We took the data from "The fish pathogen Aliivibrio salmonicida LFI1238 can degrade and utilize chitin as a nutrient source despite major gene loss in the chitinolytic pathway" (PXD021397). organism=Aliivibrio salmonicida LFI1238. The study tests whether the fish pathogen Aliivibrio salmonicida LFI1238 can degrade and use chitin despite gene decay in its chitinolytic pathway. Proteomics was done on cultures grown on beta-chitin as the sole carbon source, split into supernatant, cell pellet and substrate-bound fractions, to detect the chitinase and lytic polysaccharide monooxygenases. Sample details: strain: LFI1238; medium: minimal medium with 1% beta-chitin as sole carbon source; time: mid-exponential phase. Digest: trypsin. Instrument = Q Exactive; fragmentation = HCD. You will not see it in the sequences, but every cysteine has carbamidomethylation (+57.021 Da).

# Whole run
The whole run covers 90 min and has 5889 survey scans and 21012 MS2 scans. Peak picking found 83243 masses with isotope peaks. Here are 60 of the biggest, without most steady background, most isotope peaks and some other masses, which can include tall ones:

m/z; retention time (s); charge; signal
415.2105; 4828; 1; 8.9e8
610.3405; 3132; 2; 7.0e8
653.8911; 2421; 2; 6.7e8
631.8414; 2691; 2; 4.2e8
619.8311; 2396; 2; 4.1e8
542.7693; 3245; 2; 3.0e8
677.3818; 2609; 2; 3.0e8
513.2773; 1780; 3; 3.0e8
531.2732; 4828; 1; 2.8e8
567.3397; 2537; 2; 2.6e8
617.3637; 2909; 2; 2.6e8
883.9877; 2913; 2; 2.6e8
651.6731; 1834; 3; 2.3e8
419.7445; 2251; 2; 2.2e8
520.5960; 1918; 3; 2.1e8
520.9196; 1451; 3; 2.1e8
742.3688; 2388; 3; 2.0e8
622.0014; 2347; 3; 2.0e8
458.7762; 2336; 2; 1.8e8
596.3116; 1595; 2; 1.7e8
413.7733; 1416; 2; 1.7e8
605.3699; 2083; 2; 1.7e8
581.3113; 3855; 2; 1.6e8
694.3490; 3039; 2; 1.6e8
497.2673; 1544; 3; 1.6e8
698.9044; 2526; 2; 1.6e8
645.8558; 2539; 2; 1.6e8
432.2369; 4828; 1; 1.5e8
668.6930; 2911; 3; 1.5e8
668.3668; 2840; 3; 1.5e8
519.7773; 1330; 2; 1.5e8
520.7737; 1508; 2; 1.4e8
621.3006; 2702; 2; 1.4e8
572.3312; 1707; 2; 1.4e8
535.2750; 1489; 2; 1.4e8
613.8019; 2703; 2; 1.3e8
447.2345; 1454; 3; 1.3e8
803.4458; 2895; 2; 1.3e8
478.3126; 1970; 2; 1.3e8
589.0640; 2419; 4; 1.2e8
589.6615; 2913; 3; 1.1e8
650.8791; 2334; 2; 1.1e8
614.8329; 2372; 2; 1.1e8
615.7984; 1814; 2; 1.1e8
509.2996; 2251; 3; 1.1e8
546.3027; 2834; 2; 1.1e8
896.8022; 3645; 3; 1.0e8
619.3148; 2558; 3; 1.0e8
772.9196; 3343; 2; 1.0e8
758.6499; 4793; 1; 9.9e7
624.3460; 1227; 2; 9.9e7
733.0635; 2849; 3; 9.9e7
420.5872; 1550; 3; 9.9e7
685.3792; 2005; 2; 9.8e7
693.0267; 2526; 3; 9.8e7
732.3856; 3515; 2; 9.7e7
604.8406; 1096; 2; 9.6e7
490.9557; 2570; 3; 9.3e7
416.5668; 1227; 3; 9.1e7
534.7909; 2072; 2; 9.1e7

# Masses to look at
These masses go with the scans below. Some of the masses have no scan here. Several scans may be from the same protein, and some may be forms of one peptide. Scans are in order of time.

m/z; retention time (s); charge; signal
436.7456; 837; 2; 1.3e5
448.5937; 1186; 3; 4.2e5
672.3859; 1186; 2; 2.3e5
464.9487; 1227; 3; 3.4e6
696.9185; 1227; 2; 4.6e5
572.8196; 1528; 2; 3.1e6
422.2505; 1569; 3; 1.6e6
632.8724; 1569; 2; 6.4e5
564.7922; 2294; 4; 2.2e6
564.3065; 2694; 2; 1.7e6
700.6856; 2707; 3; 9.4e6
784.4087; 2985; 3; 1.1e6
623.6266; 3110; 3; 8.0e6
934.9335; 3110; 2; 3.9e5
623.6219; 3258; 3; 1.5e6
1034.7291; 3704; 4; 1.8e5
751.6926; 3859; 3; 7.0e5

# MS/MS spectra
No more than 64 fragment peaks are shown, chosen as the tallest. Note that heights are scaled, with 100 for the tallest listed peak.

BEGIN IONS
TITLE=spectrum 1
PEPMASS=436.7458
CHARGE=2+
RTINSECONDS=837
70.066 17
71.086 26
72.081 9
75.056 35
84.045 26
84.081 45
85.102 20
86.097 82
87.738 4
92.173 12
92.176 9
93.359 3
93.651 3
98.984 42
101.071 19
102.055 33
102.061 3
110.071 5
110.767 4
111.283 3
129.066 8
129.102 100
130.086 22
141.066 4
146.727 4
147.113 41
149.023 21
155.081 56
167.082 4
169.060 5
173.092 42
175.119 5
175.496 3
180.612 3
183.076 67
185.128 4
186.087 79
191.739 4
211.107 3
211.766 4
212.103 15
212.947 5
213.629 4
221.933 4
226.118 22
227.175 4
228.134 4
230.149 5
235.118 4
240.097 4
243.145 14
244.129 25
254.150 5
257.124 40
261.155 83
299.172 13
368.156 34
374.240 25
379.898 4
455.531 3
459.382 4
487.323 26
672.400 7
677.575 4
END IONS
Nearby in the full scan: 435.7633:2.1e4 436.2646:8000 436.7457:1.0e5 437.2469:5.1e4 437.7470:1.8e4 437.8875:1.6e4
First choice: EAGQLINK
ID confidence: high, 99%
Alternative assignments: none
Annotated peaks: 84.045 = imm. E-H2O, 84.081 = imm. K-NH3, 86.097 = imm. L/I, 101.071 = imm. Q, 102.055 = a1, 129.102 = y1-H2O, 130.086 = y1-NH3, 147.113 = y1, 173.092 = a2, 183.076 = b2-H2O, 240.097 = b3-H2O, 243.145 = y2-H2O, 244.129 = y2-NH3, 257.124 = int(AGQ), 261.155 = y2, 299.172 = int(GQL), 368.156 = b4-H2O, 374.240 = y3, 487.323 = y4, 672.400 = y6

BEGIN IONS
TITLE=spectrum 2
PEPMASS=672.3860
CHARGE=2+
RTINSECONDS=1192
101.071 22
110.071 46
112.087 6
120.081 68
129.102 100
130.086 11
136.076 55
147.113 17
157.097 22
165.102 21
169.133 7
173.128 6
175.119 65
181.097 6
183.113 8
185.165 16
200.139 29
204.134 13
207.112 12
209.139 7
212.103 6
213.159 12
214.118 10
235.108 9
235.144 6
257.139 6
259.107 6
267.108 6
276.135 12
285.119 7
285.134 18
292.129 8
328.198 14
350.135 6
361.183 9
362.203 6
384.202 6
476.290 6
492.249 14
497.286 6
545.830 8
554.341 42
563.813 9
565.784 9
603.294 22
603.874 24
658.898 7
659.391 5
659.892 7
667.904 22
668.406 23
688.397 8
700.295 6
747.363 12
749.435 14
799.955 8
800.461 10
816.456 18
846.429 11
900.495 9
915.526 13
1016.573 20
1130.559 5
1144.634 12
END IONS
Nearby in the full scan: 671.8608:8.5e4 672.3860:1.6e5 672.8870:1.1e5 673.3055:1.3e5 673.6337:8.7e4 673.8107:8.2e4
First choice: AKQTVQTLLGER
ID confidence: high, 99%
Alternative assignments: none
Annotated peaks: 101.071 = imm. Q, 112.087 = imm. R-NH3, 175.119 = y1, 183.113 = b2-NH3, 200.139 = b2, 328.198 = b3, 361.183 = y3, 563.813 = y10-H2O^2, 688.397 = y6, 816.456 = y7, 915.526 = y8, 1016.573 = y9, 1144.634 = y10

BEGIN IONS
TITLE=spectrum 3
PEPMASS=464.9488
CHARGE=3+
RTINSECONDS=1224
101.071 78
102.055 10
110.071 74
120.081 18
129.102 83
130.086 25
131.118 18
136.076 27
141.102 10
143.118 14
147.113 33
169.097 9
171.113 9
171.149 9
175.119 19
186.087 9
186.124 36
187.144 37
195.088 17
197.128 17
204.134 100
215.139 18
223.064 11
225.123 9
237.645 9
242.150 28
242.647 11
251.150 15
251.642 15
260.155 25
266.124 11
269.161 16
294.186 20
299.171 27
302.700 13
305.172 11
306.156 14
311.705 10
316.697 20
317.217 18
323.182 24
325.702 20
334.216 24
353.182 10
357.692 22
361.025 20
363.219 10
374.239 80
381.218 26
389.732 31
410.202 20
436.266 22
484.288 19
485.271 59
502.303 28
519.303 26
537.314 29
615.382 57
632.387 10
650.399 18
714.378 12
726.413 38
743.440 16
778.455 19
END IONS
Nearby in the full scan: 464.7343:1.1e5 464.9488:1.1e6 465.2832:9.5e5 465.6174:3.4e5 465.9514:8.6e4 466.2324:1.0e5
First choice: KGHLTLQLQGLGK
ID confidence: high, 99%
Alternative assignments: none
Annotated peaks: 101.071 = imm. Q, 110.071 = imm. H, 129.102 = y1-H2O, 130.086 = y1-NH3, 143.118 = int(GL-CO), 147.113 = y1, 169.097 = b2-NH3, 171.113 = int(GL), 186.087 = int(QG), 186.124 = b2, 187.144 = int(LT-CO), 195.088 = int(GH), 197.128 = int(LT-H2O), 204.134 = y2, 215.139 = int(LT), 242.150 = int(LQ), 251.150 = int(HL), 260.155 = b5-H2O^2, 269.161 = b5^2, 299.171 = int(LQG), 305.172 = b3-H2O, 306.156 = b3-NH3, 316.697 = b6-H2O^2, 317.217 = y3, 323.182 = b3, 325.702 = b6^2, 374.239 = y4, 381.218 = b7-NH3^2, 389.732 = b7^2, 436.266 = b4, 485.271 = y5-NH3, 502.303 = y5, 519.303 = b5-H2O, 537.314 = b5, 615.382 = y6, 632.387 = b6-H2O, 650.399 = b6, 726.413 = y7-NH3, 743.440 = y7, 778.455 = b7

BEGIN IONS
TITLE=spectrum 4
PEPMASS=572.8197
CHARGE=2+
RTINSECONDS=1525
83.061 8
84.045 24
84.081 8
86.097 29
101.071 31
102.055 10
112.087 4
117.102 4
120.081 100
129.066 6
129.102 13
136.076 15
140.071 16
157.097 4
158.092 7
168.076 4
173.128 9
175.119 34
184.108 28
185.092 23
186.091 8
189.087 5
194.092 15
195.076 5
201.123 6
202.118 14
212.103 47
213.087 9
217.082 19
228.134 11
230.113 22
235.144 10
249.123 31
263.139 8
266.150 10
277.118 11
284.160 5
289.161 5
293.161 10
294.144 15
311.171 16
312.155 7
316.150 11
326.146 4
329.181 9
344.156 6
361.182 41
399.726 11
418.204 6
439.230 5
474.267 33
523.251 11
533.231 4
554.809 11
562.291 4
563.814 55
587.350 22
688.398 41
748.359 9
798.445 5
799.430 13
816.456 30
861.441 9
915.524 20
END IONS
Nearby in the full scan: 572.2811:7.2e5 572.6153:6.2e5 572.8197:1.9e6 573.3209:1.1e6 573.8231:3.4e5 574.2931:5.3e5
Relative to scan 2, the neutral mass is about 199.13 Da lighter. Recurring here: that scan's y1, y3, y6, y7 and y8.
First choice: QTVQTLLGER
ID confidence: high, 99%
Alternative assignments: none
Annotated peaks: 84.045 = imm. E-H2O, 86.097 = imm. L/I, 101.071 = a1, 102.055 = imm. E, 112.087 = imm. R-NH3, 158.092 = y1-NH3, 173.128 = int(TV-CO), 175.119 = y1, 201.123 = int(TV), 202.118 = a2, 212.103 = b2-H2O, 213.087 = b2-NH3, 228.134 = int(VQ), 230.113 = b2, 311.171 = b3-H2O, 312.155 = b3-NH3, 329.181 = b3, 344.156 = y3-NH3, 361.182 = y3, 399.726 = y7-H2O^2, 439.230 = b4-H2O, 474.267 = y4, 563.814 = precursor-H2O^2, 587.350 = y5, 688.398 = y6, 798.445 = y7-H2O, 799.430 = y7-NH3, 816.456 = y7, 915.524 = y8
Probably co-isolated: FESEVYVLSKDEGGR/3 at m/z 572.28, with 277.118 = b2, 289.161 = y3, 418.204 = y4, 533.231 = y5, 748.359 = y7, 861.441 = y8

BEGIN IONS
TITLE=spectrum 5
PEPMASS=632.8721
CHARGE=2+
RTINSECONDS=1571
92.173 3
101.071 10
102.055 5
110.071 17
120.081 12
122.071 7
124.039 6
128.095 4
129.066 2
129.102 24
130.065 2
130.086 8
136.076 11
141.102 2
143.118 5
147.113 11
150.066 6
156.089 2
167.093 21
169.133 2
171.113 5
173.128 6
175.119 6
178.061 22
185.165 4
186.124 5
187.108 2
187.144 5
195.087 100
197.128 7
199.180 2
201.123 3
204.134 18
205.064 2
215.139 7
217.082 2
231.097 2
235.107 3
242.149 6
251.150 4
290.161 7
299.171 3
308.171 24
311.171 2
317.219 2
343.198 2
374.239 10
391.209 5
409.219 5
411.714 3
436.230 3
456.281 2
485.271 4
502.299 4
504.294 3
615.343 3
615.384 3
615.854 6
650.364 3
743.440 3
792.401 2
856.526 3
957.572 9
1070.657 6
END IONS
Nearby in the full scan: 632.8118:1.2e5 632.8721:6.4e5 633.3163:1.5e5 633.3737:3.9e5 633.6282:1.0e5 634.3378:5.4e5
Relative to scan 3, the neutral mass is about 128.09 Da lighter. Recurring here: scan 3's y1, y2, y3, y4, y5, y6 and y7. Shifted by that mass: that scan's b3 to 195.087 (b2 here), b4 to 308.171 (b3 here), b5 to 409.219 (b4 here), b7 to 650.364 (b6 here).
First choice: GHLTLQLQGLGK
ID confidence: high, 99%
Alternative assignments: none
Annotated peaks: 101.071 = imm. Q, 110.071 = imm. H, 129.102 = y1-H2O, 130.086 = y1-NH3, 143.118 = int(GL-CO), 147.113 = y1, 167.093 = a2, 171.113 = int(GL), 186.124 = y2-H2O, 187.108 = y2-NH3, 187.144 = int(LT-CO), 195.087 = b2, 197.128 = int(LT-H2O), 204.134 = y2, 215.139 = int(LT), 242.149 = int(LQ), 251.150 = int(HL), 290.161 = b3-H2O, 299.171 = int(LQG), 308.171 = b3, 317.219 = y3, 343.198 = int(TLQ), 374.239 = y4, 391.209 = b4-H2O, 409.219 = b4, 456.281 = int(LTLQ), 485.271 = y5-NH3, 502.299 = y5, 504.294 = b5-H2O, 615.384 = y6, 650.364 = b6, 743.440 = y7, 856.526 = y8, 957.572 = y9, 1070.657 = y10

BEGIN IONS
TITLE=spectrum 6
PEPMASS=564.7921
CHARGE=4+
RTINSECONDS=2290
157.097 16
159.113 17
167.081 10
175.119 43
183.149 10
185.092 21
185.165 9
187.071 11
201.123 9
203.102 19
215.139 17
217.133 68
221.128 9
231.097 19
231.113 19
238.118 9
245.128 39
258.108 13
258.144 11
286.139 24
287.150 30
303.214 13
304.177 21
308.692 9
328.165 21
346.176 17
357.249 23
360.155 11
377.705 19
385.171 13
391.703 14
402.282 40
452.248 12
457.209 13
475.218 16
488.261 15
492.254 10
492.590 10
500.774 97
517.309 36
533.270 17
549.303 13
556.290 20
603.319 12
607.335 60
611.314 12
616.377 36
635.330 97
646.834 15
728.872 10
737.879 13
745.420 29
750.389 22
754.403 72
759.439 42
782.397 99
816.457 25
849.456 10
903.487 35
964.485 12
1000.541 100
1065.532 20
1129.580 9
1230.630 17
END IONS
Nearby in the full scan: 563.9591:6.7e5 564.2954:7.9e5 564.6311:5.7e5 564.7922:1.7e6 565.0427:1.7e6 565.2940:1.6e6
First choice: FRPSFFPFTEPSAEVDVKR
ID confidence: high, 99%
Alternative assignments: none
Annotated peaks: 157.097 = int(PS-CO), 167.081 = int(PS-H2O), 175.119 = y1, 185.092 = int(PS), 203.102 = int(TE-CO), 217.133 = int(FP-CO), 231.097 = int(TE), 245.128 = int(FP), 287.150 = b2-NH3, 303.214 = y2, 304.177 = b2, 308.692 = y5^2, 328.165 = int(PFT-H2O), 346.176 = int(PFT), 385.171 = int(EPSA), 391.703 = b6^2, 402.282 = y3, 452.248 = y8^2, 475.218 = int(PFTE), 488.261 = b4, 492.254 = y13^3, 492.590 = y13^3 M+1, 500.774 = y9^2, 517.309 = y4, 556.290 = y10-H2O^2, 607.335 = a5, 616.377 = y5, 635.330 = b5, 728.872 = y13-H2O^2, 737.879 = y13^2, 745.420 = y6, 754.403 = a6, 782.397 = b6, 816.457 = y7, 903.487 = y8, 1000.541 = y9, 1129.580 = y10, 1230.630 = y11

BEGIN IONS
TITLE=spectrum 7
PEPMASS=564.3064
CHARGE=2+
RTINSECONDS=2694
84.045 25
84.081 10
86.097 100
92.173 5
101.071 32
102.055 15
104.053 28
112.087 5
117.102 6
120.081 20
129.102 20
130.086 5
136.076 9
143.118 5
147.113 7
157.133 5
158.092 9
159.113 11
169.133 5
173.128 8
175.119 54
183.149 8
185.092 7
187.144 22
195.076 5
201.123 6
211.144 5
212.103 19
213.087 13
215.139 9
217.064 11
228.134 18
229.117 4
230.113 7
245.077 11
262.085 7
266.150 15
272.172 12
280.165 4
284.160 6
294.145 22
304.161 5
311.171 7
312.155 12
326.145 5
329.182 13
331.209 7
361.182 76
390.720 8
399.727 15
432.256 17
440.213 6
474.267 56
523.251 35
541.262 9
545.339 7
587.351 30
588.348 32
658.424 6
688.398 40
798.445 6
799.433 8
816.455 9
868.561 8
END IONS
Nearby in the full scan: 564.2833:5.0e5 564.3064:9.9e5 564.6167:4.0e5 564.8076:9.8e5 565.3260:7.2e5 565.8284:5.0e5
Relative to scan 4, this peptide measures about 17.03 Da lighter. Shared peaks include scan 4's y1, y3, y4, y5, y6 and y7. Shifted by that mass: scan 4's b2 to 213.087, b3 to 312.155.
First choice: [Gln->pyro-Glu]-QTVQTLLGER
ID confidence: high, 99%
Alternative assignments: none
Annotated peaks: 84.045 = a1, 86.097 = imm. L/I, 101.071 = imm. Q, 102.055 = imm. E, 112.087 = imm. R-NH3, 158.092 = y1-NH3, 173.128 = int(TV-CO), 175.119 = y1, 185.092 = a2, 187.144 = int(TL-CO), 195.076 = b2-H2O, 201.123 = int(TV), 212.103 = int(QT-H2O), 213.087 = b2, 215.139 = int(TL), 228.134 = int(VQ), 230.113 = int(QT), 284.160 = a3, 294.145 = b3-H2O, 304.161 = y2, 311.171 = int(TVQ-H2O), 312.155 = b3, 329.182 = int(TVQ), 361.182 = y3, 399.727 = y7-H2O^2, 440.213 = b4, 474.267 = y4, 523.251 = b5-H2O, 541.262 = b5, 587.351 = y5, 688.398 = y6, 798.445 = y7-H2O, 799.433 = y7-NH3, 816.455 = y7

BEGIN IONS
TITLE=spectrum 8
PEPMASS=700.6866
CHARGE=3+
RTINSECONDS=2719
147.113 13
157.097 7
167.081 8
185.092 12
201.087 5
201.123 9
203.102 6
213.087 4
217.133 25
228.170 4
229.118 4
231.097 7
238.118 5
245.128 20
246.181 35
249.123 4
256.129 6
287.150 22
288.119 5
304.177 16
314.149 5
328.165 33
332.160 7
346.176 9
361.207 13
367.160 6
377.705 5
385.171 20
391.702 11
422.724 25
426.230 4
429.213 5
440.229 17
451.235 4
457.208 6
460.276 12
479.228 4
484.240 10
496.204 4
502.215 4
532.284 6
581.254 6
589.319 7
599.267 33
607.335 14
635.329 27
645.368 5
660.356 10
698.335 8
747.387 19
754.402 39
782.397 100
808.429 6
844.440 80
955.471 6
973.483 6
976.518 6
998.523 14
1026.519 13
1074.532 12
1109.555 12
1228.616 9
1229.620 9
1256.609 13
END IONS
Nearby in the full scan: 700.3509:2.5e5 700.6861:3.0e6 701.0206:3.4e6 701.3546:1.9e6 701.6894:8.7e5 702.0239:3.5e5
Compared with scan 6, the neutral mass is about 156.10 Da lighter. Recurring here: scan 6's b2, b5, b6 and b6^2. Moved by the same mass: that scan's y2 to 147.113 (y1 here), y3 to 246.181 (y2 here), y4 to 361.207 (y3 here), y5 to 460.276 (y4 here), y6 to 589.319 (y5 here).
First choice: FRPSFFPFTEPSAEVDVK
ID confidence: high, 99%
Alternative assignments: none
Annotated peaks: 147.113 = y1, 157.097 = int(PS-CO), 167.081 = int(PS-H2O), 185.092 = int(PS), 201.087 = int(AE), 201.123 = int(EV-CO), 203.102 = int(TE-CO), 213.087 = int(TE-H2O), 217.133 = int(FP-CO), 228.170 = y2-H2O, 229.118 = int(EV), 231.097 = int(TE), 238.118 = int(PSA-H2O), 245.128 = int(FP), 246.181 = y2, 249.123 = int(FT), 256.129 = int(PSA), 287.150 = b2-NH3, 288.119 = int(SAE), 304.177 = b2, 314.149 = int(PSF-H2O), 328.165 = int(PFT-H2O), 332.160 = int(PSF), 346.176 = int(PFT), 361.207 = y3, 385.171 = int(EPSA), 391.702 = b6^2, 422.724 = y8^2, 440.229 = b7^2, 460.276 = y4, 479.228 = int(PSFF), 484.240 = int(PSAEV), 589.319 = y5, 599.267 = int(PSAEVD), 607.335 = a5, 635.329 = b5, 660.356 = y6, 747.387 = y7, 754.402 = a6, 782.397 = b6, 844.440 = y8, 955.471 = y9-H2O, 973.483 = y9, 998.523 = a8, 1026.519 = b8, 1074.532 = y10, 1109.555 = b9-H2O, 1228.616 = a10, 1229.620 = a10 M+1, 1256.609 = b10

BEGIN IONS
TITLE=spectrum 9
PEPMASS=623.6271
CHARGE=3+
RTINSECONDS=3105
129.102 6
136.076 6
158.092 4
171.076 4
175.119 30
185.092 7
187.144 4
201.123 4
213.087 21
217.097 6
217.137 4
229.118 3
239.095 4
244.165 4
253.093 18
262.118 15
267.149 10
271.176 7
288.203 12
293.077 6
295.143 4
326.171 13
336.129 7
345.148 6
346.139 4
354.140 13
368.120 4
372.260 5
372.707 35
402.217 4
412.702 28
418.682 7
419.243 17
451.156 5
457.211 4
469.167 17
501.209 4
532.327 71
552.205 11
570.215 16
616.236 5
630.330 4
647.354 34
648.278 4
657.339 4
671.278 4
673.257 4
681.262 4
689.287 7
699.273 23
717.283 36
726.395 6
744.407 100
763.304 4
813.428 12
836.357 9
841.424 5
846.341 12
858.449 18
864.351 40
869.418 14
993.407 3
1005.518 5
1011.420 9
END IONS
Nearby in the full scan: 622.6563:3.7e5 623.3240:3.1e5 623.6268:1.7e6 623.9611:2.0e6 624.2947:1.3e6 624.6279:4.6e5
First choice: TDHDTFFFNPDLMLR
ID confidence: high, 99%
Alternative assignments: none
Annotated peaks: 158.092 = y1-NH3, 175.119 = y1, 185.092 = int(PD-CO), 201.123 = int(DL-CO), 213.087 = int(PD), 229.118 = int(DL), 253.093 = int(DH), 262.118 = int(FN), 267.149 = int(FF-CO), 271.176 = y2-NH3, 288.203 = y2, 295.143 = int(FF), 326.171 = int(PDL), 336.129 = b3-H2O, 354.140 = b3, 368.120 = int(DHD), 372.707 = y6^2, 402.217 = y3-NH3, 419.243 = y3, 451.156 = b4-H2O, 457.211 = int(PDLM), 469.167 = b4, 501.209 = int(HDTF), 532.327 = y4, 552.205 = b5-H2O, 570.215 = b5, 630.330 = y5-NH3, 647.354 = y5, 689.287 = a6, 699.273 = b6-H2O, 717.283 = b6, 726.395 = y6-H2O, 744.407 = y6, 836.357 = a7, 841.424 = y7-NH3, 846.341 = b7-H2O, 858.449 = y7, 864.351 = b7, 993.407 = b8-H2O, 1005.518 = y8, 1011.420 = b8

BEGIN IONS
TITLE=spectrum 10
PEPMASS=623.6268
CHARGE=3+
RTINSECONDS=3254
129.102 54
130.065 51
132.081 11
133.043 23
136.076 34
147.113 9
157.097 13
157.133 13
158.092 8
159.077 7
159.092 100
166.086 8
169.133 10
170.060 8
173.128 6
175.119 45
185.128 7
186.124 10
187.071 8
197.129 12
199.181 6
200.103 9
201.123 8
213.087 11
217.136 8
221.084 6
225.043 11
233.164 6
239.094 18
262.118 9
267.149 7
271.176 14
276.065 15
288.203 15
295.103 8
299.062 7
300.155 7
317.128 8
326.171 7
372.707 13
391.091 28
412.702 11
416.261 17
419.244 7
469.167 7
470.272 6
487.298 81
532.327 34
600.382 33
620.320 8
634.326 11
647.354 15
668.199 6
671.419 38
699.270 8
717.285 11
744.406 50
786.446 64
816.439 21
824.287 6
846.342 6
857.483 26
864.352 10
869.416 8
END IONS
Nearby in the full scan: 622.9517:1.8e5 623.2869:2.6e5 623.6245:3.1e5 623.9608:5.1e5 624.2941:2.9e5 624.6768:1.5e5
The same precursor as scan 9, but 2 min later. The peaks in common include scan 9's b7, y1, y2, y3, y4, y5, y6 and y6^2.
First choice: TDHDTFFFNPDLMLR
ID confidence: high, 99%
Alternative assignments: none
Annotated peaks: 158.092 = y1-NH3, 175.119 = y1, 271.176 = y2-NH3, 288.203 = y2, 326.171 = int(PDL), 372.707 = y6^2, 419.244 = y3, 469.167 = b4, 532.327 = y4, 647.354 = y5, 699.270 = b6-H2O, 717.285 = b6, 744.406 = y6, 846.342 = b7-H2O, 864.352 = b7

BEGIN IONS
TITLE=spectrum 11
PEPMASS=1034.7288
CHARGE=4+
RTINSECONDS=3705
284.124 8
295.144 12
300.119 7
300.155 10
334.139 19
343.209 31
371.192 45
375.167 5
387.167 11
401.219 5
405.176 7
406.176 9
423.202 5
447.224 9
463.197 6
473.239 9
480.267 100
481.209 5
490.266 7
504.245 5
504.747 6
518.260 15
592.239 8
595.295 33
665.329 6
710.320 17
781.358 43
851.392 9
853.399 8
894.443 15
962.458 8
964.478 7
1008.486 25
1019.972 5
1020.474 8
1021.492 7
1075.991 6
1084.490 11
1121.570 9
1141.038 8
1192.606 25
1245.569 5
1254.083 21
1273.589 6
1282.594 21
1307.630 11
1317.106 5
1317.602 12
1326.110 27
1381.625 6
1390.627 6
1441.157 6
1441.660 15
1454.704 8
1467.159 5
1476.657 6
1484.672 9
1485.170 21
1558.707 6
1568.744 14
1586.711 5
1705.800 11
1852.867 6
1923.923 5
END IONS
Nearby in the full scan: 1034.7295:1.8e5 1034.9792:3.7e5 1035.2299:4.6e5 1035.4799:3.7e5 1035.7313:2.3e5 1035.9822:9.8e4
First choice: IEQFFGELGFSTESGPEIEDAFHNFDALNIADDHPAR
ID confidence: high, 99%
Alternative assignments: none
Annotated peaks: 284.124 = int(GPE), 295.144 = int(FF), 300.155 = int(GEL), 334.139 = int(FGE), 343.209 = y3, 371.192 = b3, 387.167 = int(EQF-H2O), 405.176 = int(EQF), 423.202 = int(QFF), 447.224 = int(FGEL), 480.267 = y4, 481.209 = int(FFGE), 490.266 = a4, 504.747 = y9^2, 518.260 = b4, 595.295 = y5, 665.329 = b5, 710.320 = y6, 781.358 = y7, 851.392 = b7, 853.399 = y15^2, 894.443 = y8, 962.458 = y17^2, 964.478 = b8, 1008.486 = y9, 1019.972 = y18^2, 1020.474 = y18^2 M+1, 1021.492 = b9, 1084.490 = y19^2, 1121.570 = y10, 1141.038 = y20^2, 1192.606 = y11, 1245.569 = y22-NH3^2, 1254.083 = y22^2, 1273.589 = y23-H2O^2, 1282.594 = y23^2, 1307.630 = y12, 1317.106 = y24-H2O^2, 1317.602 = y24-NH3^2, 1326.110 = y24^2, 1381.625 = y25-H2O^2, 1390.627 = y25^2, 1441.157 = y26^2, 1441.660 = y26^2 M+1, 1454.704 = y13, 1484.672 = y27^2, 1485.170 = y27^2 M+1, 1568.744 = y14, 1586.711 = y29^2, 1705.800 = y15, 1852.867 = y16, 1923.923 = y17

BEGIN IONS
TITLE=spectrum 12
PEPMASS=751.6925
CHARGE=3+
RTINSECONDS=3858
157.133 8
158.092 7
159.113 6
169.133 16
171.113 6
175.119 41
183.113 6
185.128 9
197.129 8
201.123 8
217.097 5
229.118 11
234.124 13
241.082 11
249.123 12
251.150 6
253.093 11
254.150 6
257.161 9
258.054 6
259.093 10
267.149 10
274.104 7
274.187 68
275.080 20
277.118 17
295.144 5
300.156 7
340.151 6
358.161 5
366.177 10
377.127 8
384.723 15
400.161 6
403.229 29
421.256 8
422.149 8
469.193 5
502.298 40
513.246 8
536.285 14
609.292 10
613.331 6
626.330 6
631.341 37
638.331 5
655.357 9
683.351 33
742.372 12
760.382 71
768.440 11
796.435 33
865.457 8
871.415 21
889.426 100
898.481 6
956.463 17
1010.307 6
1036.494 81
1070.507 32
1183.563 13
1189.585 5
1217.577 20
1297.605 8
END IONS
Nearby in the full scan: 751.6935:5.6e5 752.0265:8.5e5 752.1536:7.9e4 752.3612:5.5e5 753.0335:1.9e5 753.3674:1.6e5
First choice: GILHDFLCNFFEEEVEVR
ID confidence: high, 99%
Alternative assignments: none
Annotated peaks: 158.092 = y1-NH3, 171.113 = b2, 175.119 = y1, 201.123 = int(EV-CO), 229.118 = int(EV), 241.082 = int(EE-H2O), 249.123 = int(FE-CO), 251.150 = int(LH), 253.093 = int(HD), 257.161 = y2-NH3, 259.093 = int(EE), 267.149 = int(FF-CO), 274.187 = y2, 275.080 = int(CN), 277.118 = int(FE), 295.144 = int(FF), 340.151 = int(EEV-H2O), 358.161 = int(EEV), 366.177 = int(LHD), 400.161 = int(HDF), 403.229 = y3, 421.256 = b4, 422.149 = int(CNF), 502.298 = y4, 513.246 = int(LHDF), 536.285 = b5, 609.292 = b10^2, 613.331 = y5-H2O, 631.341 = y5, 655.357 = a6, 683.351 = b6, 742.372 = y6-H2O, 760.382 = y6, 768.440 = a7, 796.435 = b7, 871.415 = y7-H2O, 889.426 = y7, 956.463 = b8, 1036.494 = y8, 1070.507 = b9, 1183.563 = y9, 1189.585 = a10, 1217.577 = b10, 1297.605 = y10

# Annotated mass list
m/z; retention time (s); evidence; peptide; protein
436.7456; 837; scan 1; EAGQLINK; pheS
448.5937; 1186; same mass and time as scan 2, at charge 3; AKQTVQTLLGER; pheS
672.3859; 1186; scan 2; AKQTVQTLLGER; pheS
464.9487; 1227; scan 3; KGHLTLQLQGLGK; pheS
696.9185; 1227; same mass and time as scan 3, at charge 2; KGHLTLQLQGLGK; pheS
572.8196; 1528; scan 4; QTVQTLLGER; pheS
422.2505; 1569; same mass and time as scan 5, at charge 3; GHLTLQLQGLGK; pheS
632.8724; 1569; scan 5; GHLTLQLQGLGK; pheS
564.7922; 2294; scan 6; FRPSFFPFTEPSAEVDVKR; pheS
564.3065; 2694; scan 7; [Gln->pyro-Glu]-QTVQTLLGER; pheS
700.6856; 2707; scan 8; FRPSFFPFTEPSAEVDVK; pheS
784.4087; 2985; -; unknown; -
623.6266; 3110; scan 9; TDHDTFFFNPDLMLR; pheS
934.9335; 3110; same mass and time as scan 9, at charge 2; TDHDTFFFNPDLMLR; pheS
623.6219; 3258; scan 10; TDHDTFFFNPDLMLR; pheS
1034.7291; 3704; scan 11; IEQFFGELGFSTESGPEIEDAFHNFDALNIADDHPAR; pheS
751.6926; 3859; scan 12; GILHDFLCNFFEEEVEVR; pheS

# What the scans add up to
- Scans 1, 2, 3, 4, 5, 6, 7, 8, 9, 10, 11 and 12: 10 peptides of Phenylalanine--tRNA ligase alpha subunit (pheS, B6EN08). These scans cover residues 35-47, 55-74, 116-167 and 225-261 of its 327 residues.